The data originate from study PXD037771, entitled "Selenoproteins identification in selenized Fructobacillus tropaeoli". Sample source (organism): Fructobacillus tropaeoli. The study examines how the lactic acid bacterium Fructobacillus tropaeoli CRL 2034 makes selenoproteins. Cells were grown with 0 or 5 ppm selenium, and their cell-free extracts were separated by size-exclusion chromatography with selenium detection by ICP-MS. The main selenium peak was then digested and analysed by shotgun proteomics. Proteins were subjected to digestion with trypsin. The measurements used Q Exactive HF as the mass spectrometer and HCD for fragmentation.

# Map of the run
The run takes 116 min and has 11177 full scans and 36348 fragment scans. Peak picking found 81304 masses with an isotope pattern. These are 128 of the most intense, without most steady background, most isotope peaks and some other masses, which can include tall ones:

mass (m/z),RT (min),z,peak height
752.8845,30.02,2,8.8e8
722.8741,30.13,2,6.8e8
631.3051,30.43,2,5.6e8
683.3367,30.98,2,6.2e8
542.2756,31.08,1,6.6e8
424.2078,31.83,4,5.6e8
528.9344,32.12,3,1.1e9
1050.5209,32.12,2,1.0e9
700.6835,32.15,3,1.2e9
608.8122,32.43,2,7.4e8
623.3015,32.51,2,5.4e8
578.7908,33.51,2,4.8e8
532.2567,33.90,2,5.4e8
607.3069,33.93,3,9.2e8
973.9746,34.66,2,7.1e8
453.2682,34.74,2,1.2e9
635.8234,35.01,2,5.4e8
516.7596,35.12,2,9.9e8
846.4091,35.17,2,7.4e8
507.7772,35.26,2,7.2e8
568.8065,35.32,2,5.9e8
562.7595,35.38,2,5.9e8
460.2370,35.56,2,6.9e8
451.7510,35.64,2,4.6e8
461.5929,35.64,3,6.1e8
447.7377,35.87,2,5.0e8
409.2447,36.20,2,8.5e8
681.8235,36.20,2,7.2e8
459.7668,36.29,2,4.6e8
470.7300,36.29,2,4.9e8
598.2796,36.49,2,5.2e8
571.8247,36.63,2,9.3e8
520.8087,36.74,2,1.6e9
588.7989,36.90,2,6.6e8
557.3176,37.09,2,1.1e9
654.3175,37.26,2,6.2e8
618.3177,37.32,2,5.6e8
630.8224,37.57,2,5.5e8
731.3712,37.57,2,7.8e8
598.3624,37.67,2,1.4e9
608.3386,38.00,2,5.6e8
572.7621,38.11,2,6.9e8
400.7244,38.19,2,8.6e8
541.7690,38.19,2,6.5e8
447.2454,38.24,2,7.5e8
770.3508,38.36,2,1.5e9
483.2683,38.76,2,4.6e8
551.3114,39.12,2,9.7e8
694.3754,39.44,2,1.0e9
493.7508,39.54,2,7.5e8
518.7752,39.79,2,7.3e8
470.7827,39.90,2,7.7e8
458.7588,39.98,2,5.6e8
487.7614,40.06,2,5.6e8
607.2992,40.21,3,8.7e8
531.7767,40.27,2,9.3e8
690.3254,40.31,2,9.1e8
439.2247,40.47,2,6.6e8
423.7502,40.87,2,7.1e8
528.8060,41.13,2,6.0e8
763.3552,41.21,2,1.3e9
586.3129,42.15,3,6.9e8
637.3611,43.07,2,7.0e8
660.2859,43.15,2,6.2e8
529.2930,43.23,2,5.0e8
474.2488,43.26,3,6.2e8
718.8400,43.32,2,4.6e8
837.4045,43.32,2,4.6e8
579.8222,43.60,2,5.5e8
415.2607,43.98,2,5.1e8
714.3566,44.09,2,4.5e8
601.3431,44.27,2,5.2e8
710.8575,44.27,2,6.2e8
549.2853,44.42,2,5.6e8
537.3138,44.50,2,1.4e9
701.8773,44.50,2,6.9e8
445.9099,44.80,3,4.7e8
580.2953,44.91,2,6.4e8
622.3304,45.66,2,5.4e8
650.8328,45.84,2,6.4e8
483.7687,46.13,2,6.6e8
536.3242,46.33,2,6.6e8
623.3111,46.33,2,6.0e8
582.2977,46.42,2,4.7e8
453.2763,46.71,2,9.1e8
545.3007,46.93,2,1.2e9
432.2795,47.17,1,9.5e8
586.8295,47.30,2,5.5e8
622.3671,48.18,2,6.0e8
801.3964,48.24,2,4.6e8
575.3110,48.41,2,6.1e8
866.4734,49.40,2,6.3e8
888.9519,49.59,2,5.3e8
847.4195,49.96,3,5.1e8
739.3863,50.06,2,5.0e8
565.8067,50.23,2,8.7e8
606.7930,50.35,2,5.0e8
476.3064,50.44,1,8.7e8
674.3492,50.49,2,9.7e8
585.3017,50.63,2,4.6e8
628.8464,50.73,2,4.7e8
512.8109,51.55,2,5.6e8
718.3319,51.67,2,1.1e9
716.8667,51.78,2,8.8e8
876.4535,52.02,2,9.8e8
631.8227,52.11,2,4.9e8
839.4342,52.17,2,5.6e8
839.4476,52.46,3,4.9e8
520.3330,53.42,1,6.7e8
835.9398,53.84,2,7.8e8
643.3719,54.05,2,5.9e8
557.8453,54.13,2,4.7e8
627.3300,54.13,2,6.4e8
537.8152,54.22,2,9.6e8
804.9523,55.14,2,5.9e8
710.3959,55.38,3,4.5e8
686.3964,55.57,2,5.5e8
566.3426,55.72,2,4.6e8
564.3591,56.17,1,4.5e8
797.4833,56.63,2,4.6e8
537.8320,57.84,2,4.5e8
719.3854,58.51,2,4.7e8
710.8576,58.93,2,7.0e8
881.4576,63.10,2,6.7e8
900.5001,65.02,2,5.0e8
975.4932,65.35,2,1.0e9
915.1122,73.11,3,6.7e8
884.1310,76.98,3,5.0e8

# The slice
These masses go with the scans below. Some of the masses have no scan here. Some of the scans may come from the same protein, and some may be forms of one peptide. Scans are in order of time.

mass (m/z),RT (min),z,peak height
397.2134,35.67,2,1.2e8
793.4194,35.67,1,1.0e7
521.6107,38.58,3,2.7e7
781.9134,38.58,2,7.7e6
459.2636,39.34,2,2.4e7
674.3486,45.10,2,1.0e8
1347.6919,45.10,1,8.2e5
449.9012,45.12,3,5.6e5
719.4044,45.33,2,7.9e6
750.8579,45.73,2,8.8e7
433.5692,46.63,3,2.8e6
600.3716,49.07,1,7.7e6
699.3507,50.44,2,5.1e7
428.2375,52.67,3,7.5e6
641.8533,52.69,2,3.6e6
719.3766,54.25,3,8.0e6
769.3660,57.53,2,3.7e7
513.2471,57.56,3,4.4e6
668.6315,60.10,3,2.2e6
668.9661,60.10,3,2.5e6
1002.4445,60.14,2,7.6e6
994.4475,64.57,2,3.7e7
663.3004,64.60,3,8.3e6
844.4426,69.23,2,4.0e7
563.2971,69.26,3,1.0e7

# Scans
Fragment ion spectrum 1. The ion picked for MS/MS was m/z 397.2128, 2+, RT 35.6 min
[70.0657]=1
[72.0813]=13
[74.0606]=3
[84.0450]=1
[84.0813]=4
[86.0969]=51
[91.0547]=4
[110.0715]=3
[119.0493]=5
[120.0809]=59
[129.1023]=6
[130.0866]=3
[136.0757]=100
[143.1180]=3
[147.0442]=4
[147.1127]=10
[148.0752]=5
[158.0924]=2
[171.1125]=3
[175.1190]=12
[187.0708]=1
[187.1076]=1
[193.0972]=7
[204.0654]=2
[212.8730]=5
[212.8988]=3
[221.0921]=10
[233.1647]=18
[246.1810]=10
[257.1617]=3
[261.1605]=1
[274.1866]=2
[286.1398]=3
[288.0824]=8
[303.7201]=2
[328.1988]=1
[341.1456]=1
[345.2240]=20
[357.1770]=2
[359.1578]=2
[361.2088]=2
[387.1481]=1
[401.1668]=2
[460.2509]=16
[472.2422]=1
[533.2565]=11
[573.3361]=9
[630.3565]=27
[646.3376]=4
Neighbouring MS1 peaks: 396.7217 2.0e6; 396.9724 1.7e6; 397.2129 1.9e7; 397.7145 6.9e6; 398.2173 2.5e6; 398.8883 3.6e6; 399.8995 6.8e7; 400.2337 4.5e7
Annotated peaks: 175.1190 y1; 274.1866 y2; 345.2240 y3; 460.2509 y4; 573.3361 y5; 630.3565 y6; 221.0921 b2; 158.0924 y1-NH3; 257.1617 y2-NH3; 328.1988 y3-NH3; 193.0972 a2; 143.1180 int. GL-CO; 171.1125 int. GL; 187.0708 int. DA; 286.1398 int. GLD; 357.1770 int. GLDA; 72.0813 immonium V; 86.0969 immonium L/I; 136.0757 immonium Y
Possible peptides: {"YGLDAVR": 0.99}
Protein: Methionine--tRNA ligase (metG, A0A3F3HG39)

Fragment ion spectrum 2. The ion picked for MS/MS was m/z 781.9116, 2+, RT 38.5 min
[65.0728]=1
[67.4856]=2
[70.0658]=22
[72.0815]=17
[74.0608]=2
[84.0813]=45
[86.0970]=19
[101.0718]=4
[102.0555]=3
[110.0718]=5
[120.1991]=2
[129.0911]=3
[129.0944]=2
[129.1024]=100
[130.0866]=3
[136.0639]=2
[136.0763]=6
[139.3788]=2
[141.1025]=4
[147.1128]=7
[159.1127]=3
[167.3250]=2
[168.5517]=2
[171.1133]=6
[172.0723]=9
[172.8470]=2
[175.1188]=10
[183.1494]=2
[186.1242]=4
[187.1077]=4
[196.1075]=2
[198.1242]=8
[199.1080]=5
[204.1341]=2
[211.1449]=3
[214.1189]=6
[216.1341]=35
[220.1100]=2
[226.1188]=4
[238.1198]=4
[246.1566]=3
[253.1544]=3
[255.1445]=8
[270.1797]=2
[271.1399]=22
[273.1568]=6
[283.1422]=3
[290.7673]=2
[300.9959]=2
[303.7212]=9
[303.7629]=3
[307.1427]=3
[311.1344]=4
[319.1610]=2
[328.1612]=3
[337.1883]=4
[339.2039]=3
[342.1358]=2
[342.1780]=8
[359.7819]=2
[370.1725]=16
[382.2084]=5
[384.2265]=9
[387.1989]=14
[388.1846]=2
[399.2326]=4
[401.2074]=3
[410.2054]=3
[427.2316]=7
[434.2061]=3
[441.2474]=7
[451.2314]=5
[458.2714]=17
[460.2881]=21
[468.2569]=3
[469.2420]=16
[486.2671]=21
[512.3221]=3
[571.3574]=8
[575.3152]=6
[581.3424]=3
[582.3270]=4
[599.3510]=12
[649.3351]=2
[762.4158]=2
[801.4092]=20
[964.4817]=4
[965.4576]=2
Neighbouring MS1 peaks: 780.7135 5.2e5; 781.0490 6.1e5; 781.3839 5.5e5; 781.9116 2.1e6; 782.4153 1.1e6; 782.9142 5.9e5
Annotated peaks: 175.1188 y1; 246.1566 y2; 460.2881 y4; 575.3152 y5; 801.4092 y7; 401.2074 y7++; 964.4817 y8; 216.1341 b2; 273.1568 b3; 387.1989 b4; 486.2671 b5; 599.3510 b6; 762.4158 b7; 198.1242 b2-H2O; 199.1080 b2-NH3; 255.1445 b3-H2O; 370.1725 b4-NH3; 468.2569 b5-H2O; 469.2420 b5-NH3; 581.3424 b6-H2O; 582.3270 b6-NH3; 458.2714 a5; 571.3574 a6; 172.0723 int. GN; 186.1242 int. KG; 214.1189 int. NV; 271.1399 int. GNV; 384.2265 int. GNVI; 399.2326 int. KGNV; 70.0658 immonium P; 72.0815 immonium V; 74.0608 immonium T; 84.0813 immonium K-NH3; 86.0970 immonium L/I; 102.0555 immonium E; 136.0763 immonium Y
Possible peptides: {"SKGNVIYPEDLTAR": 0.99}
Protein: Methionine--tRNA ligase (metG, A0A3F3HG39)

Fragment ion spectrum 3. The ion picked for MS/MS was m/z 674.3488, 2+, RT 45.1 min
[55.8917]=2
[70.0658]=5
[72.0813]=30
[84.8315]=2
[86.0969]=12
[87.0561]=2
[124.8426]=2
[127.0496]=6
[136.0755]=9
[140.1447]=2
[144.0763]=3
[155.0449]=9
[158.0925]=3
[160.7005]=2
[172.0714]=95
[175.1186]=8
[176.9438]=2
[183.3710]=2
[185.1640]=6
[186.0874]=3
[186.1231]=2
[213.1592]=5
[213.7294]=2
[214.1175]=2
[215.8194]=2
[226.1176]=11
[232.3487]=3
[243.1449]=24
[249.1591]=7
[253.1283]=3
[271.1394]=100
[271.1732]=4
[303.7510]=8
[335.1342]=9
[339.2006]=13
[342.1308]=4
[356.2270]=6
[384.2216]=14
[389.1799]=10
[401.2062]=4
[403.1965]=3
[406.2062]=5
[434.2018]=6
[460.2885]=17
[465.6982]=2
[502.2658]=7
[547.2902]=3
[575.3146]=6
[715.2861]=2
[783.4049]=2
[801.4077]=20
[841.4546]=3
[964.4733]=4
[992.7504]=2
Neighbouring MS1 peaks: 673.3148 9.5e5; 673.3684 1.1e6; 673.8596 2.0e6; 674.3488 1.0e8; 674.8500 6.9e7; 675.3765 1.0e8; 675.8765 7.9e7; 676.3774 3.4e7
Relative to scan 2, the neutral mass is about 215.13 Da lighter. Shared peaks include scan 2's y1, y4, y5, y7, y7++ and y8. Moved by the same mass: that scan's b4 to 172.0714 (b2 here), b5 to 271.1394 (b3 here), b6 to 384.2216 (b4 here), b7 to 547.2902 (b5 here).
Annotated peaks: 175.1186 y1; 460.2885 y4; 575.3146 y5; 801.4077 y7; 401.2062 y7++; 964.4733 y8; 172.0714 b2; 271.1394 b3; 384.2216 b4; 547.2902 b5; 158.0925 y1-NH3; 783.4049 y7-H2O; 155.0449 b2-NH3; 253.1283 b3-H2O; 144.0763 a2; 243.1449 a3; 356.2270 a4; 185.1640 int. VI-CO; 186.1231 int. NV-CO; 213.1592 int. VI; 214.1175 int. NV; 342.1308 int. PED; 70.0658 immonium P; 72.0813 immonium V; 86.0969 immonium L/I; 87.0561 immonium N; 136.0755 immonium Y
Possible peptides: {"GNVIYPEDLTAR": 0.99}
Protein: Methionine--tRNA ligase (metG, A0A3F3HG39)

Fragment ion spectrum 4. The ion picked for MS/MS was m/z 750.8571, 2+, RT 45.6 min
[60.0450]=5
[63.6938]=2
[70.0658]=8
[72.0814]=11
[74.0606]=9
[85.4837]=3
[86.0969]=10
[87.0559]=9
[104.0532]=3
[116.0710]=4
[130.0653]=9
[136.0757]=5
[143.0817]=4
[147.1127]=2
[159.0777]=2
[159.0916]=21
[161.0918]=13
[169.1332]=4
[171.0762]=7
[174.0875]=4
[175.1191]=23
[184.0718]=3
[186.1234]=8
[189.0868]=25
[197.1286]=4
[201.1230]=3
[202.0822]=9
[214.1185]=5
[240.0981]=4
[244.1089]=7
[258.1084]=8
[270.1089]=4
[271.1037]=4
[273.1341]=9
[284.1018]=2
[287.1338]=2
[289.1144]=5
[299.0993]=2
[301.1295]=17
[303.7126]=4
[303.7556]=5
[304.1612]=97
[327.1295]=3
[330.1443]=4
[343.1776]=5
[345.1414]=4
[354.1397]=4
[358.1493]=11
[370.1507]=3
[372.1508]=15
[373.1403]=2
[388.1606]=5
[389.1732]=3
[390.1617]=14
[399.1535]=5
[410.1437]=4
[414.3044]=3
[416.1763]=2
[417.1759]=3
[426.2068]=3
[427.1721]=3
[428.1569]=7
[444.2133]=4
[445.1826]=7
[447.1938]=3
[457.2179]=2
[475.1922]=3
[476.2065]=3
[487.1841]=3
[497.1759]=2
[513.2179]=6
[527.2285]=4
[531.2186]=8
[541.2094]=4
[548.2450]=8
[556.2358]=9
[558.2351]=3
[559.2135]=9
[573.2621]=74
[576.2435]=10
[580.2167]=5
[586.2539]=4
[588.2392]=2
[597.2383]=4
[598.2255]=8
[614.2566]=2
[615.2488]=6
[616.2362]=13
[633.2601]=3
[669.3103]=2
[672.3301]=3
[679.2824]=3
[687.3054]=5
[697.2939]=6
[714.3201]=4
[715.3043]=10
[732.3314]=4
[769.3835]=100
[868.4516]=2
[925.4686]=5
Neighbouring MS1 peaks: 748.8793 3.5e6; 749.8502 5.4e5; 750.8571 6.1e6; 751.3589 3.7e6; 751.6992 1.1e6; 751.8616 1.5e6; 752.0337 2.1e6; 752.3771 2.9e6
Annotated peaks: 175.1191 y1; 304.1612 y2; 476.2065 y4; 573.2621 y5; 672.3301 y6; 769.3835 y7; 868.4516 y8; 925.4686 y9; 189.0868 b2; 390.1617 b4; 576.2435 b5; 633.2601 b6; 732.3314 b7; 287.1338 y2-NH3; 556.2358 y5-NH3; 171.0762 b2-H2O; 258.1084 b3-H2O; 372.1508 b4-H2O; 558.2351 b5-H2O; 559.2135 b5-NH3; 615.2488 b6-H2O; 616.2362 b6-NH3; 714.3201 b7-H2O; 715.3043 b7-NH3; 74.0606 a1; 161.0918 a2; 548.2450 a5; 169.1332 int. VP-CO; 174.0875 int. SN-CO; 184.0718 int. SN-H2O; 197.1286 int. VP; 202.0822 int. SN; 244.1089 int. WG; 270.1089 int. PGD; 271.1037 int. SSN-H2O; 273.1341 int. NW-CO; 289.1144 int. SSN; 301.1295 int. NW; 343.1776 int. WGV; 358.1493 int. NWG; 370.1507 int. SNW-H2O; 388.1606 int. SNW; 399.1535 int. PGDE; 445.1826 int. SNWG; 457.2179 int. NWGV; 475.1922 int. SSNW; 60.0450 immonium S; 70.0658 immonium P; 72.0814 immonium V; 87.0559 immonium N; 159.0916 immonium W
Possible peptides: {"TSSNWGVPVPGDER": 0.99}
Protein: Methionine--tRNA ligase (metG, A0A3F3HG39)

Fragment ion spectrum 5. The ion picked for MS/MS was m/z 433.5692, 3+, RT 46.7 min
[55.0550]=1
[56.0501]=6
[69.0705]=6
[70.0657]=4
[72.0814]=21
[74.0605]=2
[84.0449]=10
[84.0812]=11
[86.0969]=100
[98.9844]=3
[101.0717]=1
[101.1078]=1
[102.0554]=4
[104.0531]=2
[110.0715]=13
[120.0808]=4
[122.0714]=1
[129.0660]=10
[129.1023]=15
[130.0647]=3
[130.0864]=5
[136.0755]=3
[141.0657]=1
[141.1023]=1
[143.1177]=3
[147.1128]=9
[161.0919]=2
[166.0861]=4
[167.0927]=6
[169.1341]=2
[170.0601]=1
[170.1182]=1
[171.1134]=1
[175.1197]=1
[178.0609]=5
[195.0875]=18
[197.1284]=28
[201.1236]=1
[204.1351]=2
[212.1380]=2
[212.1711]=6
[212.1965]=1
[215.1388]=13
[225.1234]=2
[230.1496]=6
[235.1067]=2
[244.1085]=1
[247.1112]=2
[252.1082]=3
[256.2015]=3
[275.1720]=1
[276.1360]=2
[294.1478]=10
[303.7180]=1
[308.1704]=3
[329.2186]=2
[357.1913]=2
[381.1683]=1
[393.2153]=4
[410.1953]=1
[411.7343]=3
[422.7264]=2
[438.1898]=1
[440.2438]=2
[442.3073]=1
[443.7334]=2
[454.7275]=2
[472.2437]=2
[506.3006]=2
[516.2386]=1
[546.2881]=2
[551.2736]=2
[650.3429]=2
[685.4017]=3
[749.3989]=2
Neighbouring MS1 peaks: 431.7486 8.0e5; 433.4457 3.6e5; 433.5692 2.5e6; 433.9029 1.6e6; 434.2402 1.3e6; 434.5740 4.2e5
Annotated peaks: 147.1128 y1; 74.0605 y1++; 294.1478 y2; 393.2153 y3; 506.3006 y4; 749.3989 y6; 443.7334 y7++; 472.2437 y8++; 129.1023 y1-H2O; 130.0864 y1-NH3; 230.1496 y2-CH4SO; 276.1360 y2-H2O; 329.2186 y3-CH4SO; 685.4017 y6-CH4SO; 411.7343 y7-CH4SO++; 440.2438 y8-CH4SO++; 225.1234 b2-H2O; 102.0554 a1; 215.1388 a2; 143.1177 int. IG-CO; 167.0927 int. GH-CO; 171.1134 int. IG; 195.0875 int. GH; 244.1085 int. GW; 247.1112 int. VM[Oxidation]; 252.1082 int. GHG; 308.1704 int. IGH; 357.1913 int. GWL; 381.1683 int. HGW; 438.1898 int. GHGW; 72.0814 immonium V; 84.0449 immonium E-H2O; 84.0812 immonium K-NH3; 86.0969 immonium L/I; 101.1078 immonium K; 104.0531 immonium M; 110.0715 immonium H
Possible peptides: {"EIIGHGWLVM[Oxidation]K": 0.99}
Protein: Methionine--tRNA ligase (metG, A0A3F3HG39)

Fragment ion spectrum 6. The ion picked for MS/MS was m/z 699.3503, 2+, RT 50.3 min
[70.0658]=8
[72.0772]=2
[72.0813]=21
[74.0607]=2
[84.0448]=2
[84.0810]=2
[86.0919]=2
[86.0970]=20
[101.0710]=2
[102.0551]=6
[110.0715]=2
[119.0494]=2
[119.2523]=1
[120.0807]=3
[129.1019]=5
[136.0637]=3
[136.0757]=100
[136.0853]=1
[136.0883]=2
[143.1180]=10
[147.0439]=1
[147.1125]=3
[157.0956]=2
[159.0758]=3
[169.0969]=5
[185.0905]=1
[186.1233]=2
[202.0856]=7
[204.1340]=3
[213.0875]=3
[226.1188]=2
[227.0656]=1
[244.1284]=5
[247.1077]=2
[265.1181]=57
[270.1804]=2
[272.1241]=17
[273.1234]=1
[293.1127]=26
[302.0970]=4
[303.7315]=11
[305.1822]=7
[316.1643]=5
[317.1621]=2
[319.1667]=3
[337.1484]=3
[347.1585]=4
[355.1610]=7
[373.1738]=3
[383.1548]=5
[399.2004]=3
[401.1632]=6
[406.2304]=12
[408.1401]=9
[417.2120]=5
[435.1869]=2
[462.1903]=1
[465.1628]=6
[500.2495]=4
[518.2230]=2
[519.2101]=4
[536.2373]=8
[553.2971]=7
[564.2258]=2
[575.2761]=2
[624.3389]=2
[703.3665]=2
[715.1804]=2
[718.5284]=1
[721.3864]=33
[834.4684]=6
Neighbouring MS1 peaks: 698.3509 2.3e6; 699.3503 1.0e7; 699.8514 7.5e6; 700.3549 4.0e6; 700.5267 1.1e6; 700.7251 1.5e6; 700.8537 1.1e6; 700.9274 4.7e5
Annotated peaks: 147.1125 y1; 204.1340 y2; 305.1822 y3; 406.2304 y4; 553.2971 y5; 624.3389 y6; 721.3864 y7; 834.4684 y8; 293.1127 b2; 408.1401 b3; 465.1628 b4; 564.2258 b5; 129.1019 y1-H2O; 186.1233 y2-H2O; 265.1181 a2; 536.2373 a5; 157.0956 int. GV; 159.0758 int. TG; 169.0969 int. PA; 270.1804 int. GVI; 272.1241 int. DGV; 302.0970 int. EDG; 316.1643 int. PAF; 401.1632 int. EDGV; 417.2120 int. PAFT; 70.0658 immonium P; 72.0813 immonium V; 74.0607 immonium T; 84.0448 immonium E-H2O; 84.0810 immonium K-NH3; 86.0970 immonium L/I; 102.0551 immonium E; 120.0807 immonium F; 136.0757 immonium Y
Possible peptides: {"YEDGVIPAFTTGK": 0.99}
Protein: Methionine--tRNA ligase (metG, A0A3F3HG39)

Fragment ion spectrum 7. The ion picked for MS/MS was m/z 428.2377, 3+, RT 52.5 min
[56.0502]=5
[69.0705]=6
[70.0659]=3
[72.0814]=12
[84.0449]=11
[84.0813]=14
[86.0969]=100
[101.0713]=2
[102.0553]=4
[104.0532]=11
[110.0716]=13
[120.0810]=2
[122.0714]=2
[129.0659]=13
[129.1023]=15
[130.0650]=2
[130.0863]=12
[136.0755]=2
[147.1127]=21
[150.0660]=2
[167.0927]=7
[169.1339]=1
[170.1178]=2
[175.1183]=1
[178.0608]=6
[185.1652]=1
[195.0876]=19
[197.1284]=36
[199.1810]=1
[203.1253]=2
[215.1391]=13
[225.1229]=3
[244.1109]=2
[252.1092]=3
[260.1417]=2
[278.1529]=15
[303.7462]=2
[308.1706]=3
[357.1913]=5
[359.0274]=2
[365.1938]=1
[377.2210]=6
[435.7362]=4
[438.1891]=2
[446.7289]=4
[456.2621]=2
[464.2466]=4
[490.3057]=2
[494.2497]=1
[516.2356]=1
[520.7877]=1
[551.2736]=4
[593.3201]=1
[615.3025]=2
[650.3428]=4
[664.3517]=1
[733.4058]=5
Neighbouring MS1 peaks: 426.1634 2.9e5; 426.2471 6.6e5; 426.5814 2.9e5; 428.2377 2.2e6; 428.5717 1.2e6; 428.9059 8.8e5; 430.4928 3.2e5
Against scan 5, the neutral mass is about 15.99 Da lighter. The peaks in common include that scan's y1. Moved by the same mass, divided by the ion's charge: scan 5's y2 to 278.1529, y3 to 377.2210, y4 to 490.3057, y6 to 733.4058, y7++ to 435.7362.
Annotated peaks: 147.1127 y1; 278.1529 y2; 377.2210 y3; 490.3057 y4; 733.4058 y6; 435.7362 y7++; 464.2466 y8++; 520.7877 y9++; 129.1023 y1-H2O; 130.0863 y1-NH3; 260.1417 y2-H2O; 225.1229 b2-H2O; 102.0553 a1; 215.1391 a2; 167.0927 int. GH-CO; 195.0876 int. GH; 252.1092 int. GHG; 308.1706 int. IGH; 357.1913 int. GWL; 365.1938 int. IGHG; 438.1891 int. GHGW; 456.2621 int. GWLV; 494.2497 int. HGWL; 72.0814 immonium V; 84.0449 immonium E-H2O; 84.0813 immonium K-NH3; 86.0969 immonium L/I; 104.0532 immonium M; 110.0716 immonium H
Possible peptides: {"EIIGHGWLVMK": 0.99}
Protein: Methionine--tRNA ligase (metG, A0A3F3HG39)

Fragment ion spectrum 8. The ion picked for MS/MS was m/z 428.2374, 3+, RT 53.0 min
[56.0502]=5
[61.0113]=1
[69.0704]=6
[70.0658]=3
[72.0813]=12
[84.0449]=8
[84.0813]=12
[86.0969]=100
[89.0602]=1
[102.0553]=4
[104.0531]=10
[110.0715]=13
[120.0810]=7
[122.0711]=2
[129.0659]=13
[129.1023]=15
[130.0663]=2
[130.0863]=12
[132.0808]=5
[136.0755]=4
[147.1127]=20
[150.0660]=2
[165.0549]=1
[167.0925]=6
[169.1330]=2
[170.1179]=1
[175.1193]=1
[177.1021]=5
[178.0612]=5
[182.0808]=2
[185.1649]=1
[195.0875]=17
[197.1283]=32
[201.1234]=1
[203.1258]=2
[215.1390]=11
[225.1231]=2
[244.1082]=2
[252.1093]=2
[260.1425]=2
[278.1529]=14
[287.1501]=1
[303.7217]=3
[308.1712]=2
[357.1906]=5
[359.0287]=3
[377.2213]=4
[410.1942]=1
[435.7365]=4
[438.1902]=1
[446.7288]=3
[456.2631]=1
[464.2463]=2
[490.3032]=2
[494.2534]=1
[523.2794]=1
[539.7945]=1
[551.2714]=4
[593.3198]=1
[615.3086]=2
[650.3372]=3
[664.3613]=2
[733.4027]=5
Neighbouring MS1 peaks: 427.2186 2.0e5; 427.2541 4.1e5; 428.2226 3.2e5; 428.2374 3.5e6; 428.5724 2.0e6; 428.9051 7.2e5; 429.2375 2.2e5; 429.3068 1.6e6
The same precursor as scan 7 and at about the same time. Recurring here: scan 7's y1, y2, y3, y4, y6, y7++ and y8++.
Annotated peaks: 147.1127 y1; 278.1529 y2; 377.2213 y3; 490.3032 y4; 733.4027 y6; 435.7365 y7++; 464.2463 y8++; 129.1023 y1-H2O; 130.0863 y1-NH3; 260.1425 y2-H2O; 225.1231 b2-H2O; 102.0553 a1; 215.1390 a2; 167.0925 int. GH-CO; 195.0875 int. GH; 244.1082 int. GW; 252.1093 int. GHG; 308.1712 int. IGH; 357.1906 int. GWL; 438.1902 int. GHGW; 456.2631 int. GWLV; 494.2534 int. HGWL; 72.0813 immonium V; 84.0449 immonium E-H2O; 84.0813 immonium K-NH3; 86.0969 immonium L/I; 104.0531 immonium M; 110.0715 immonium H
Possible peptides: {"EIIGHGWLVMK": 0.99}
Protein: Methionine--tRNA ligase (metG, A0A3F3HG39)

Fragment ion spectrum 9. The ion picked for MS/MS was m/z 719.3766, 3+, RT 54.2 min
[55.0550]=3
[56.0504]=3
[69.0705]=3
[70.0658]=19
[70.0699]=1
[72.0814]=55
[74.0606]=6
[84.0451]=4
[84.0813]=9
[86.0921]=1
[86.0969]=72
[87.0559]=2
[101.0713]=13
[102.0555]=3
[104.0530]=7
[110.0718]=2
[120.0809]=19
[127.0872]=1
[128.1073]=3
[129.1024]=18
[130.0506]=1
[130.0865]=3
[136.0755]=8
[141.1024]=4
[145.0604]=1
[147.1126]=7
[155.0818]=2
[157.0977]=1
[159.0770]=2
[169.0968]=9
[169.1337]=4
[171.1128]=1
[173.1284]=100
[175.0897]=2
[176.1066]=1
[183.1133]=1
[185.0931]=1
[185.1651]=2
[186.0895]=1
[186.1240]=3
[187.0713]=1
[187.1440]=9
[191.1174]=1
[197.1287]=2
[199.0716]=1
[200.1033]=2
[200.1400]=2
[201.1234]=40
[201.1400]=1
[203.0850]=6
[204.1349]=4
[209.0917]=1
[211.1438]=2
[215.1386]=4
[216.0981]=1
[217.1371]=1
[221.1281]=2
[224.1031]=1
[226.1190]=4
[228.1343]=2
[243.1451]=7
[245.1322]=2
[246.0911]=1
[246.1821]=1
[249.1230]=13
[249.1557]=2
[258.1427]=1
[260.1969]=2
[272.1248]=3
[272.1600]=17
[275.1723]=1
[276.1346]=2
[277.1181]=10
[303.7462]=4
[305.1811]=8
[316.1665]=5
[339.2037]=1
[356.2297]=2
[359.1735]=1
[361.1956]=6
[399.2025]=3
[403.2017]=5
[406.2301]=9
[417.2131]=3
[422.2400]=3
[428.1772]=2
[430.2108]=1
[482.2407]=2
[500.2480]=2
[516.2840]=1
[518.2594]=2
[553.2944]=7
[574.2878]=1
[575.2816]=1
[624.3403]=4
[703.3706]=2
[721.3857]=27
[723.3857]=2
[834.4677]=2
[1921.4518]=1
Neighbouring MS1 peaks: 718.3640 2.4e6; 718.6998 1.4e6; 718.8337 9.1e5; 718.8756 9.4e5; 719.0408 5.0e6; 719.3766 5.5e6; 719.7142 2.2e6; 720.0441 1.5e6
Annotated peaks: 147.1126 y1; 74.0606 y1++; 204.1349 y2; 305.1811 y3; 406.2301 y4; 553.2944 y5; 624.3403 y6; 721.3857 y7; 361.1956 y7++; 834.4677 y8; 201.1234 b2; 272.1600 b3; 403.2017 b4; 516.2840 b5; 129.1024 y1-H2O; 130.0865 y1-NH3; 186.1240 y2-H2O; 703.3706 y7-H2O; 183.1133 b2-H2O; 173.1284 a2; 141.1024 int. PA-CO; 157.0977 int. GV; 159.0770 int. TG; 169.0968 int. PA; 171.1128 int. VA; 175.0897 int. AM-CO; 200.1400 int. IN-CO; 203.0850 int. AM; 211.1438 int. IP; 217.1371 int. MI-CO; 221.1281 int. FT-CO; 228.1343 int. IN; 243.1451 int. NK; 245.1322 int. MI; 249.1230 int. FT; 272.1248 int. DGV; 316.1665 int. AMI; 356.2297 int. INK; 359.1735 int. MIN; 417.2131 int. PAFT; 430.2108 int. AMIN; 518.2594 int. PAFTT; 575.2816 int. PAFTTG; 70.0658 immonium P; 72.0814 immonium V; 84.0451 immonium E-H2O; 84.0813 immonium K-NH3; 86.0969 immonium L/I; 87.0559 immonium N; 102.0555 immonium E; 104.0530 immonium M; 120.0809 immonium F; 136.0755 immonium Y
Possible peptides: {"TVAMINKYEDGVIPAFTTGK via the M+1 peak": 0.99}
Protein: Methionine--tRNA ligase (metG, A0A3F3HG39)

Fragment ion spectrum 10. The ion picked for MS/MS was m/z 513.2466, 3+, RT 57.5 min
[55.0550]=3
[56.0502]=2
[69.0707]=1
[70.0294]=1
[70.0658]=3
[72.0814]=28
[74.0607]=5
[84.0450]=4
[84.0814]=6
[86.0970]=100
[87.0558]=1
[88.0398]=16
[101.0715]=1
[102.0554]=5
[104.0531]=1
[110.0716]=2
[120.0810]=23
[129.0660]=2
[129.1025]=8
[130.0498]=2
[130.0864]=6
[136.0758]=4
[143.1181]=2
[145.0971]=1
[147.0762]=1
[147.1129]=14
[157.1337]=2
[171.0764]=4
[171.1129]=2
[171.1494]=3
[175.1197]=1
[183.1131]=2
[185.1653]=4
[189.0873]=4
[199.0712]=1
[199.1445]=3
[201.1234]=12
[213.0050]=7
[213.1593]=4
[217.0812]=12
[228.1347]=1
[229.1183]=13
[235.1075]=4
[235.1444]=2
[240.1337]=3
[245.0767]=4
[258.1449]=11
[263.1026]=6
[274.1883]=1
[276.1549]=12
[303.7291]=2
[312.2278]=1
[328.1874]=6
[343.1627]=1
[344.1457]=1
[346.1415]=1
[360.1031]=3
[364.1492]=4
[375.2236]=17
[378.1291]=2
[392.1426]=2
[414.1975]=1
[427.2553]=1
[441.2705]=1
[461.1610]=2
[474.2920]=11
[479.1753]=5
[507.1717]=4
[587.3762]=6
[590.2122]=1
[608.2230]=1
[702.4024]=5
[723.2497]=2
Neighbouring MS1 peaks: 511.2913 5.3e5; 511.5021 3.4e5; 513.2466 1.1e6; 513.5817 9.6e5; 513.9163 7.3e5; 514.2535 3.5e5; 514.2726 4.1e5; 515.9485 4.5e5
Annotated peaks: 147.1129 y1; 74.0607 y1++; 276.1549 y2; 375.2236 y3; 474.2920 y4; 587.3762 y5; 702.4024 y6; 217.0812 b2; 364.1492 b3; 479.1753 b4; 608.2230 b5; 723.2497 b6; 129.1025 y1-H2O; 130.0864 y1-NH3; 258.1449 y2-H2O; 199.0712 b2-H2O; 346.1415 b3-H2O; 461.1610 b4-H2O; 590.2122 b5-H2O; 189.0873 a2; 171.1494 int. VV-CO; 185.1653 int. LV-CO; 199.1445 int. VV; 201.1234 int. DL-CO; 213.1593 int. LV; 229.1183 int. DL; 235.1075 int. DF-CO; 245.0767 int. DE; 263.1026 int. DF; 312.2278 int. LVV; 328.1874 int. DLV; 344.1457 int. DLD; 360.1031 int. DED; 378.1291 int. DFD; 392.1426 int. FDE; 427.2553 int. DLVV; 441.2705 int. LDLV; 507.1717 int. DFDE; 72.0814 immonium V; 84.0450 immonium E-H2O; 84.0814 immonium K-NH3; 86.0970 immonium L/I; 88.0398 immonium D; 102.0554 immonium E; 120.0810 immonium F
Possible peptides: {"TDFDEDLDLVVEK": 0.99}
Protein: Methionine--tRNA ligase (metG, A0A3F3HG39)

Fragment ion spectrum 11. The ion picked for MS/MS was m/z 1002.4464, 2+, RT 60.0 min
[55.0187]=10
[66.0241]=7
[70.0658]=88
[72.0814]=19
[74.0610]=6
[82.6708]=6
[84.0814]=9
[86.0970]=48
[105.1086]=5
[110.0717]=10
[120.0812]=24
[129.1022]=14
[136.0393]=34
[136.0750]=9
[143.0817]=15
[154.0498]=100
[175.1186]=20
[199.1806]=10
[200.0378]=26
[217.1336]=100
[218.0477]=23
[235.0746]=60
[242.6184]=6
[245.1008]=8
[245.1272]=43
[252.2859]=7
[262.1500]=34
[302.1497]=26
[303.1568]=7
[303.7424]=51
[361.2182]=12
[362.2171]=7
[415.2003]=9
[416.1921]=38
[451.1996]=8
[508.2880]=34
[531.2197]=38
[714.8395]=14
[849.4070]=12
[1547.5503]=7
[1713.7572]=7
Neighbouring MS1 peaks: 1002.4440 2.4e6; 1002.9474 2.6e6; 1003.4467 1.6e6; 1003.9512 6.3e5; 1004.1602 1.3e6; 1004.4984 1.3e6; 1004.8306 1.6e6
Annotated peaks: 175.1186 y1; 262.1500 y2; 361.2182 y3; 508.2880 y4; 849.4070 y7; 235.0746 b2; 245.1272 y2-NH3; 302.1497 int. PFG; 416.1921 int. PFGN; 531.2197 int. PFGND; 70.0658 immonium P; 72.0814 immonium V; 120.0812 immonium F
Possible peptides: {"SM[Oxidation]PFGNDGVFSPEDFVSR": 0.90}
Protein: Methionine--tRNA ligase (metG, A0A3F3HG39)

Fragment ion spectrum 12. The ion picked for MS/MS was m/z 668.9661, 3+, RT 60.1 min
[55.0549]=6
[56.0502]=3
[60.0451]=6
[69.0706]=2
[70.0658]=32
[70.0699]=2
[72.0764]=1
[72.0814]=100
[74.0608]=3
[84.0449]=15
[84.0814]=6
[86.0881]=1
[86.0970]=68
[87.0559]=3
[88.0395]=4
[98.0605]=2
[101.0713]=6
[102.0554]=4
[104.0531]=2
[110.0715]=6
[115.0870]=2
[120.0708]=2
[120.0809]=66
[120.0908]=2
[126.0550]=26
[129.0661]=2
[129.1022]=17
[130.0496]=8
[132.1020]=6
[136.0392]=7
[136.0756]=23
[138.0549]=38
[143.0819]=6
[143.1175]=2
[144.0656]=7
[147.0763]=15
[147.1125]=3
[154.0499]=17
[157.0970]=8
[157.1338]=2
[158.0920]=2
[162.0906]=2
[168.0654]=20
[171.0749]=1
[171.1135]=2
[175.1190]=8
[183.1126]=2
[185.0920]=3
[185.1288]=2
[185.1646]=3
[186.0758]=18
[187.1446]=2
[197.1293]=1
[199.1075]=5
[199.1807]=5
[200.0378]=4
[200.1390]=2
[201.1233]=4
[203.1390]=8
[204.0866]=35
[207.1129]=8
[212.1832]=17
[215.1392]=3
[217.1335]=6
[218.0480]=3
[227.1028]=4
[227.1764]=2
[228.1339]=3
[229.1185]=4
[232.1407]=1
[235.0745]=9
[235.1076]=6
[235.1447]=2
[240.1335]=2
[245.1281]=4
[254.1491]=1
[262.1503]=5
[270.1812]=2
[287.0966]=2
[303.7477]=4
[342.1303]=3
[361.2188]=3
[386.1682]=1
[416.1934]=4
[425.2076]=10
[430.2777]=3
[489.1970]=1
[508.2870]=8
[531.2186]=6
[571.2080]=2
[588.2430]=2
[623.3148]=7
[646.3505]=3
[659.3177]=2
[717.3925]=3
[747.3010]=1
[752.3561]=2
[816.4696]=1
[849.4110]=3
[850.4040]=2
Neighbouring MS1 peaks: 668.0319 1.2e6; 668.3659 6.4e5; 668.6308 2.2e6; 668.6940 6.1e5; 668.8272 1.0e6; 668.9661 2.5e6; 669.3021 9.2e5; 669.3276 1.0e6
Annotated peaks: 175.1190 y1; 262.1503 y2; 361.2188 y3; 508.2870 y4; 623.3148 y5; 752.3561 y6; 849.4110 y7; 425.2076 y7++; 235.0745 b2; 158.0920 y1-NH3; 171.0749 b2-CH4SO; 60.0451 a1; 287.0966 int. GND; 342.1303 int. PED; 386.1682 int. NDGV; 416.1934 int. PFGN; 489.1970 int. PEDF; 531.2186 int. PFGND; 588.2430 int. PFGNDG; 70.0658 immonium P; 72.0814 immonium V; 84.0449 immonium E-H2O; 87.0559 immonium N; 88.0395 immonium D; 102.0554 immonium E; 104.0531 immonium M; 120.0809 immonium F
Possible peptides: {"SM[Oxidation]PFGNDGVFSPEDFVSR via the M+1 peak": 0.85}
Protein: Methionine--tRNA ligase (metG, A0A3F3HG39)

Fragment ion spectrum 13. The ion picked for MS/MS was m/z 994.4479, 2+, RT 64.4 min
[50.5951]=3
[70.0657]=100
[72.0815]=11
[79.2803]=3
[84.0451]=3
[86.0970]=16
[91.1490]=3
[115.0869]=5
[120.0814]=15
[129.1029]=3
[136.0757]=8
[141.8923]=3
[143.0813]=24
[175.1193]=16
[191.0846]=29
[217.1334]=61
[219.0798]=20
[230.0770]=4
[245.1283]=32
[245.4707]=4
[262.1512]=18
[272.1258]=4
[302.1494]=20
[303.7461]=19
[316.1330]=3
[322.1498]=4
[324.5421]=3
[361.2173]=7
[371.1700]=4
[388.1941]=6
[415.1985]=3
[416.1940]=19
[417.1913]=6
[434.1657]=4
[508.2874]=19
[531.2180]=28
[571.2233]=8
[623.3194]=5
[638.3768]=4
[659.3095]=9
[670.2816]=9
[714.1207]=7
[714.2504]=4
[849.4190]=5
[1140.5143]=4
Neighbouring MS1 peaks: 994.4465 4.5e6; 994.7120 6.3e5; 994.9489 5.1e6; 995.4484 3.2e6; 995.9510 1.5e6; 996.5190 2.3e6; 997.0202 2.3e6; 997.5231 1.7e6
Relative to scan 11, the neutral mass is about 16.00 Da lighter. The peaks in common include scan 11's y1, y2, y3, y4 and y7. Shifted by that mass: scan 11's b2 to 219.0798.
Annotated peaks: 175.1193 y1; 262.1512 y2; 361.2173 y3; 508.2874 y4; 623.3194 y5; 849.4190 y7; 219.0798 b2; 316.1330 b3; 245.1283 y2-NH3; 191.0846 a2; 230.0770 int. ND; 272.1258 int. DGV; 302.1494 int. PFG; 416.1940 int. PFGN; 434.1657 int. FGND; 531.2180 int. PFGND; 70.0657 immonium P; 72.0815 immonium V; 84.0451 immonium E-H2O; 120.0814 immonium F
Possible peptides: {"SMPFGNDGVFSPEDFVSR": 0.90}
Protein: Methionine--tRNA ligase (metG, A0A3F3HG39)

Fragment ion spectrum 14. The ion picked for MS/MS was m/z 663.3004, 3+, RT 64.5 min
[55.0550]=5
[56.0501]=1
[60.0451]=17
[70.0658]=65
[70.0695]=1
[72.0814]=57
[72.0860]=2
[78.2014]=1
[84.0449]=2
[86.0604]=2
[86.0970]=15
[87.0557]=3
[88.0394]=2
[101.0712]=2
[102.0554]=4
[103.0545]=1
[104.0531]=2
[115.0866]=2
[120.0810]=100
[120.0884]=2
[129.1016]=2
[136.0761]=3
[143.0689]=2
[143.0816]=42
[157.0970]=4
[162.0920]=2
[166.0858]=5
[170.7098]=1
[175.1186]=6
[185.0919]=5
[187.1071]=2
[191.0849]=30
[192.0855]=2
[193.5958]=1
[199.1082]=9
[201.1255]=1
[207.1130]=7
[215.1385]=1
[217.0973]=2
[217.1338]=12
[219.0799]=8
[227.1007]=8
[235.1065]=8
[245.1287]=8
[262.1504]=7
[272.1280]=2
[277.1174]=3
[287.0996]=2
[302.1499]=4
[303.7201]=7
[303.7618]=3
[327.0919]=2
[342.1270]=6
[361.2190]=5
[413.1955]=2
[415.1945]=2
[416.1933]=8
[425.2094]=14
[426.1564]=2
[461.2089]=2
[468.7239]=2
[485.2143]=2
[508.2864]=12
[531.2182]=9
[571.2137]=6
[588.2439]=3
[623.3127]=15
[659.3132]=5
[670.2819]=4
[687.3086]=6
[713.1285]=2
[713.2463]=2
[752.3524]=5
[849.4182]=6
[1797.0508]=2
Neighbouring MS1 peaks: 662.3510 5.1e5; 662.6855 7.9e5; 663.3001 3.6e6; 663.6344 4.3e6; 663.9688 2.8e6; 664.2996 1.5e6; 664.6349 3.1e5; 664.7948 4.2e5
Same neutral mass as scan 13, in a different charge state and at about the same time. The peaks in common include scan 13's b2, y1, y2, y3, y4 and y5.
Annotated peaks: 175.1186 y1; 262.1504 y2; 361.2190 y3; 508.2864 y4; 623.3127 y5; 752.3524 y6; 425.2094 y7++; 468.7239 y8++; 219.0799 b2; 60.0451 a1; 191.0849 a2; 129.1016 int. GV-CO; 157.0970 int. GV; 185.0919 int. SP; 187.1071 int. VS; 199.1082 int. PE-CO; 207.1130 int. FS-CO; 217.0973 int. FS-H2O; 217.1338 int. PF-CO; 227.1007 int. PE; 235.1065 int. FS; 245.1287 int. PF; 287.0996 int. GND; 302.1499 int. PFG; 342.1270 int. PED; 416.1933 int. PFGN; 531.2182 int. PFGND; 588.2439 int. PFGNDG; 70.0658 immonium P; 72.0814 immonium V; 84.0449 immonium E-H2O; 87.0557 immonium N; 88.0394 immonium D; 102.0554 immonium E; 104.0531 immonium M; 120.0810 immonium F
Possible peptides: {"SMPFGNDGVFSPEDFVSR": 0.99}
Protein: Methionine--tRNA ligase (metG, A0A3F3HG39)

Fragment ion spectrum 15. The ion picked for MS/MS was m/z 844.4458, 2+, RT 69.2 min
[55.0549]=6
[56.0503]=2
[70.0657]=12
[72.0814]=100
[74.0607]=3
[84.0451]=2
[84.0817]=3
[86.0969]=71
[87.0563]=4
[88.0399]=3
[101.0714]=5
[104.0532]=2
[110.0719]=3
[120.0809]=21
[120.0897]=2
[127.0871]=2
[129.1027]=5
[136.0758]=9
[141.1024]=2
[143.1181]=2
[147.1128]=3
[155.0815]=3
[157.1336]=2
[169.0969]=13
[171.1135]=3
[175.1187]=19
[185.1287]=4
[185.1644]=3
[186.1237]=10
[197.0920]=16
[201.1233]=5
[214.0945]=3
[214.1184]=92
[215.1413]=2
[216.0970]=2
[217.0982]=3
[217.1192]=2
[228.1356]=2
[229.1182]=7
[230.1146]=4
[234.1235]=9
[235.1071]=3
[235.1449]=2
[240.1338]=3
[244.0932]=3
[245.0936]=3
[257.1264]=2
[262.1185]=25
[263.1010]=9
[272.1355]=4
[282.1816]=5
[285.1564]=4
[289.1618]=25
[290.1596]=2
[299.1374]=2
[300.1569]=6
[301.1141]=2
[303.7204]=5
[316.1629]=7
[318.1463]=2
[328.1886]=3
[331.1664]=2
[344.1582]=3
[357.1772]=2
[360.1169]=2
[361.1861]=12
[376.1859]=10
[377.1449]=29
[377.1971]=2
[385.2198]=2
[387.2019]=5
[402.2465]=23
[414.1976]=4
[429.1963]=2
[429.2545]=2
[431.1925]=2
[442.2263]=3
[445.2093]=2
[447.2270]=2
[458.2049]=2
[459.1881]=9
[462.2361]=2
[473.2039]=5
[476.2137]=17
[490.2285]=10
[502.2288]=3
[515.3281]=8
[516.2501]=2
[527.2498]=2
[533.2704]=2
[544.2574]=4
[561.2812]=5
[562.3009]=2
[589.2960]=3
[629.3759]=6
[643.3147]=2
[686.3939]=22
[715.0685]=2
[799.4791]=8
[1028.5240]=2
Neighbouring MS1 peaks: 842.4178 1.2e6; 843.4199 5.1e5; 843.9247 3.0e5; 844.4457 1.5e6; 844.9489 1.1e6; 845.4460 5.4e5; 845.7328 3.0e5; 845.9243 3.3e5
Annotated peaks: 175.1187 y1; 289.1618 y2; 402.2465 y3; 515.3281 y4; 629.3759 y5; 686.3939 y6; 799.4791 y7; 214.1184 b2; 361.1861 b3; 476.2137 b4; 589.2960 b5; 272.1355 y2-NH3; 385.2198 y3-NH3; 197.0920 b2-NH3; 344.1582 b3-NH3; 458.2049 b4-H2O; 459.1881 b4-NH3; 643.3147 b6-NH3; 186.1237 a2; 143.1181 int. LG-CO; 157.1336 int. LA-CO; 171.1135 int. LG; 185.1287 int. LA; 201.1233 int. DL-CO; 228.1356 int. NL; 229.1182 int. DL; 234.1235 int. NF-CO; 235.1071 int. FD-CO; 262.1185 int. NF; 263.1010 int. FD; 285.1564 int. LGN; 300.1569 int. DLA; 301.1141 int. AND; 376.1859 int. FDL; 377.1449 int. NFD; 414.1976 int. DLAN; 447.2270 int. FDLA; 490.2285 int. NFDL; 72.0814 immonium V; 86.0969 immonium L/I; 87.0563 immonium N; 88.0399 immonium D; 120.0809 immonium F
Possible peptides: {"VNFDLANDLGNLLNR": 0.99}
Protein: Methionine--tRNA ligase (metG, A0A3F3HG39)

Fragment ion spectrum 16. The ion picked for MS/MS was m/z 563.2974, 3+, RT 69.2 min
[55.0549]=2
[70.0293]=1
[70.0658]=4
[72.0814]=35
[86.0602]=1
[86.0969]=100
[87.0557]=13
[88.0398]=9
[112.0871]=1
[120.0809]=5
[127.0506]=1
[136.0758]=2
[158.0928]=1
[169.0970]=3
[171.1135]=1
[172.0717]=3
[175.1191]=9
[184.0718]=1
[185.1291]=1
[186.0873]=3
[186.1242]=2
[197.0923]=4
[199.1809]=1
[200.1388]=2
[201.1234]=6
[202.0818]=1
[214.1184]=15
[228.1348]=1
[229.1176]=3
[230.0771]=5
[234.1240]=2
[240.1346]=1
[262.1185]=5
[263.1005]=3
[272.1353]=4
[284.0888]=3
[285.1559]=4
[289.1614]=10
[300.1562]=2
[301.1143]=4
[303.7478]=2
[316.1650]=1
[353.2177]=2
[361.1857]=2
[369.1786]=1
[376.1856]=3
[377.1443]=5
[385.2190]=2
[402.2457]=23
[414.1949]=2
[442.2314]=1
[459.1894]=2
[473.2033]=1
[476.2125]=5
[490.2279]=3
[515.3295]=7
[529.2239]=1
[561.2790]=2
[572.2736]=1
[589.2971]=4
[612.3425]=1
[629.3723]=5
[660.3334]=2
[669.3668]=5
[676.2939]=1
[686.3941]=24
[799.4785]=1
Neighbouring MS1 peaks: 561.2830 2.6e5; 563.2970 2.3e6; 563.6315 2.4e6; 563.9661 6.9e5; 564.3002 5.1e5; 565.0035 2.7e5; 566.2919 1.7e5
Same neutral mass as scan 15, at another charge and at about the same time. The peaks in common include scan 15's b5, y1, y2, y3, y4, y5, y6 and y7.
Annotated peaks: 175.1191 y1; 289.1614 y2; 402.2457 y3; 515.3295 y4; 629.3723 y5; 686.3941 y6; 799.4785 y7; 214.1184 b2; 361.1857 b3; 476.2125 b4; 589.2971 b5; 660.3334 b6; 158.0928 y1-NH3; 272.1353 y2-NH3; 385.2190 y3-NH3; 612.3425 y5-NH3; 669.3668 y6-NH3; 197.0923 b2-NH3; 459.1894 b4-NH3; 572.2736 b5-NH3; 186.1242 a2; 171.1135 int. LG; 172.0717 int. GN; 185.1291 int. LA; 186.0873 int. AN; 200.1388 int. NL-CO; 201.1234 int. DL-CO; 202.0818 int. ND-CO; 228.1348 int. NL; 229.1176 int. DL; 230.0771 int. ND; 234.1240 int. NF-CO; 262.1185 int. NF; 263.1005 int. FD; 285.1559 int. LGN; 300.1562 int. DLA; 301.1143 int. AND; 376.1856 int. FDL; 377.1443 int. NFD; 414.1949 int. DLAN; 490.2279 int. NFDL; 72.0814 immonium V; 86.0969 immonium L/I; 87.0557 immonium N; 88.0398 immonium D; 112.0871 immonium R-NH3; 120.0809 immonium F
Possible peptides: {"VNFDLANDLGNLLNR": 0.99}
Protein: Methionine--tRNA ligase (metG, A0A3F3HG39)

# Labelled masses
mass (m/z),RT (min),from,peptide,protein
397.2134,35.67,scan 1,YGLDAVR,metG
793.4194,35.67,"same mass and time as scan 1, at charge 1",YGLDAVR,metG
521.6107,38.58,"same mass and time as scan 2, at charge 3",SKGNVIYPEDLTAR,metG
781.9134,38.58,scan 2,SKGNVIYPEDLTAR,metG
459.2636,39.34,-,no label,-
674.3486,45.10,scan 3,GNVIYPEDLTAR,metG
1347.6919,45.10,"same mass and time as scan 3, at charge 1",GNVIYPEDLTAR,metG
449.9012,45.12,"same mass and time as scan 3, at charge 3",GNVIYPEDLTAR,metG
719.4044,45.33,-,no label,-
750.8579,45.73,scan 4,TSSNWGVPVPGDER,metG
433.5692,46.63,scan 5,EIIGHGWLVM[Oxidation]K,metG
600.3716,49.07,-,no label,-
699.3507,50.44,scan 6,YEDGVIPAFTTGK,metG
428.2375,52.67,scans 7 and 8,EIIGHGWLVMK,metG
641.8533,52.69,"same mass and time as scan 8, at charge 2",EIIGHGWLVMK,metG
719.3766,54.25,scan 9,TVAMINKYEDGVIPAFTTGK via the M+1 peak,metG
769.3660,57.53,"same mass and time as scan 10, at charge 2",TDFDEDLDLVVEK,metG
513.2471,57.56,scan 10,TDFDEDLDLVVEK,metG
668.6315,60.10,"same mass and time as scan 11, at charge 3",SM[Oxidation]PFGNDGVFSPEDFVSR,metG
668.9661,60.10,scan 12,SM[Oxidation]PFGNDGVFSPEDFVSR via the M+1 peak,metG
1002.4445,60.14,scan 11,SM[Oxidation]PFGNDGVFSPEDFVSR,metG
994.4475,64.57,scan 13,SMPFGNDGVFSPEDFVSR,metG
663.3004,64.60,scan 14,SMPFGNDGVFSPEDFVSR,metG
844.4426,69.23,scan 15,VNFDLANDLGNLLNR,metG
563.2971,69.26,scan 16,VNFDLANDLGNLLNR,metG

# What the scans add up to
- Scans 1, 2, 3, 4, 5, 6, 7, 8, 9, 10, 11, 12, 13, 14, 15 and 16: 10 peptides of Methionine--tRNA ligase (metG, A0A3F3HG39). These scans cover residues 219-232, 296-306, 313-333 and 339-404 of its 680 residues.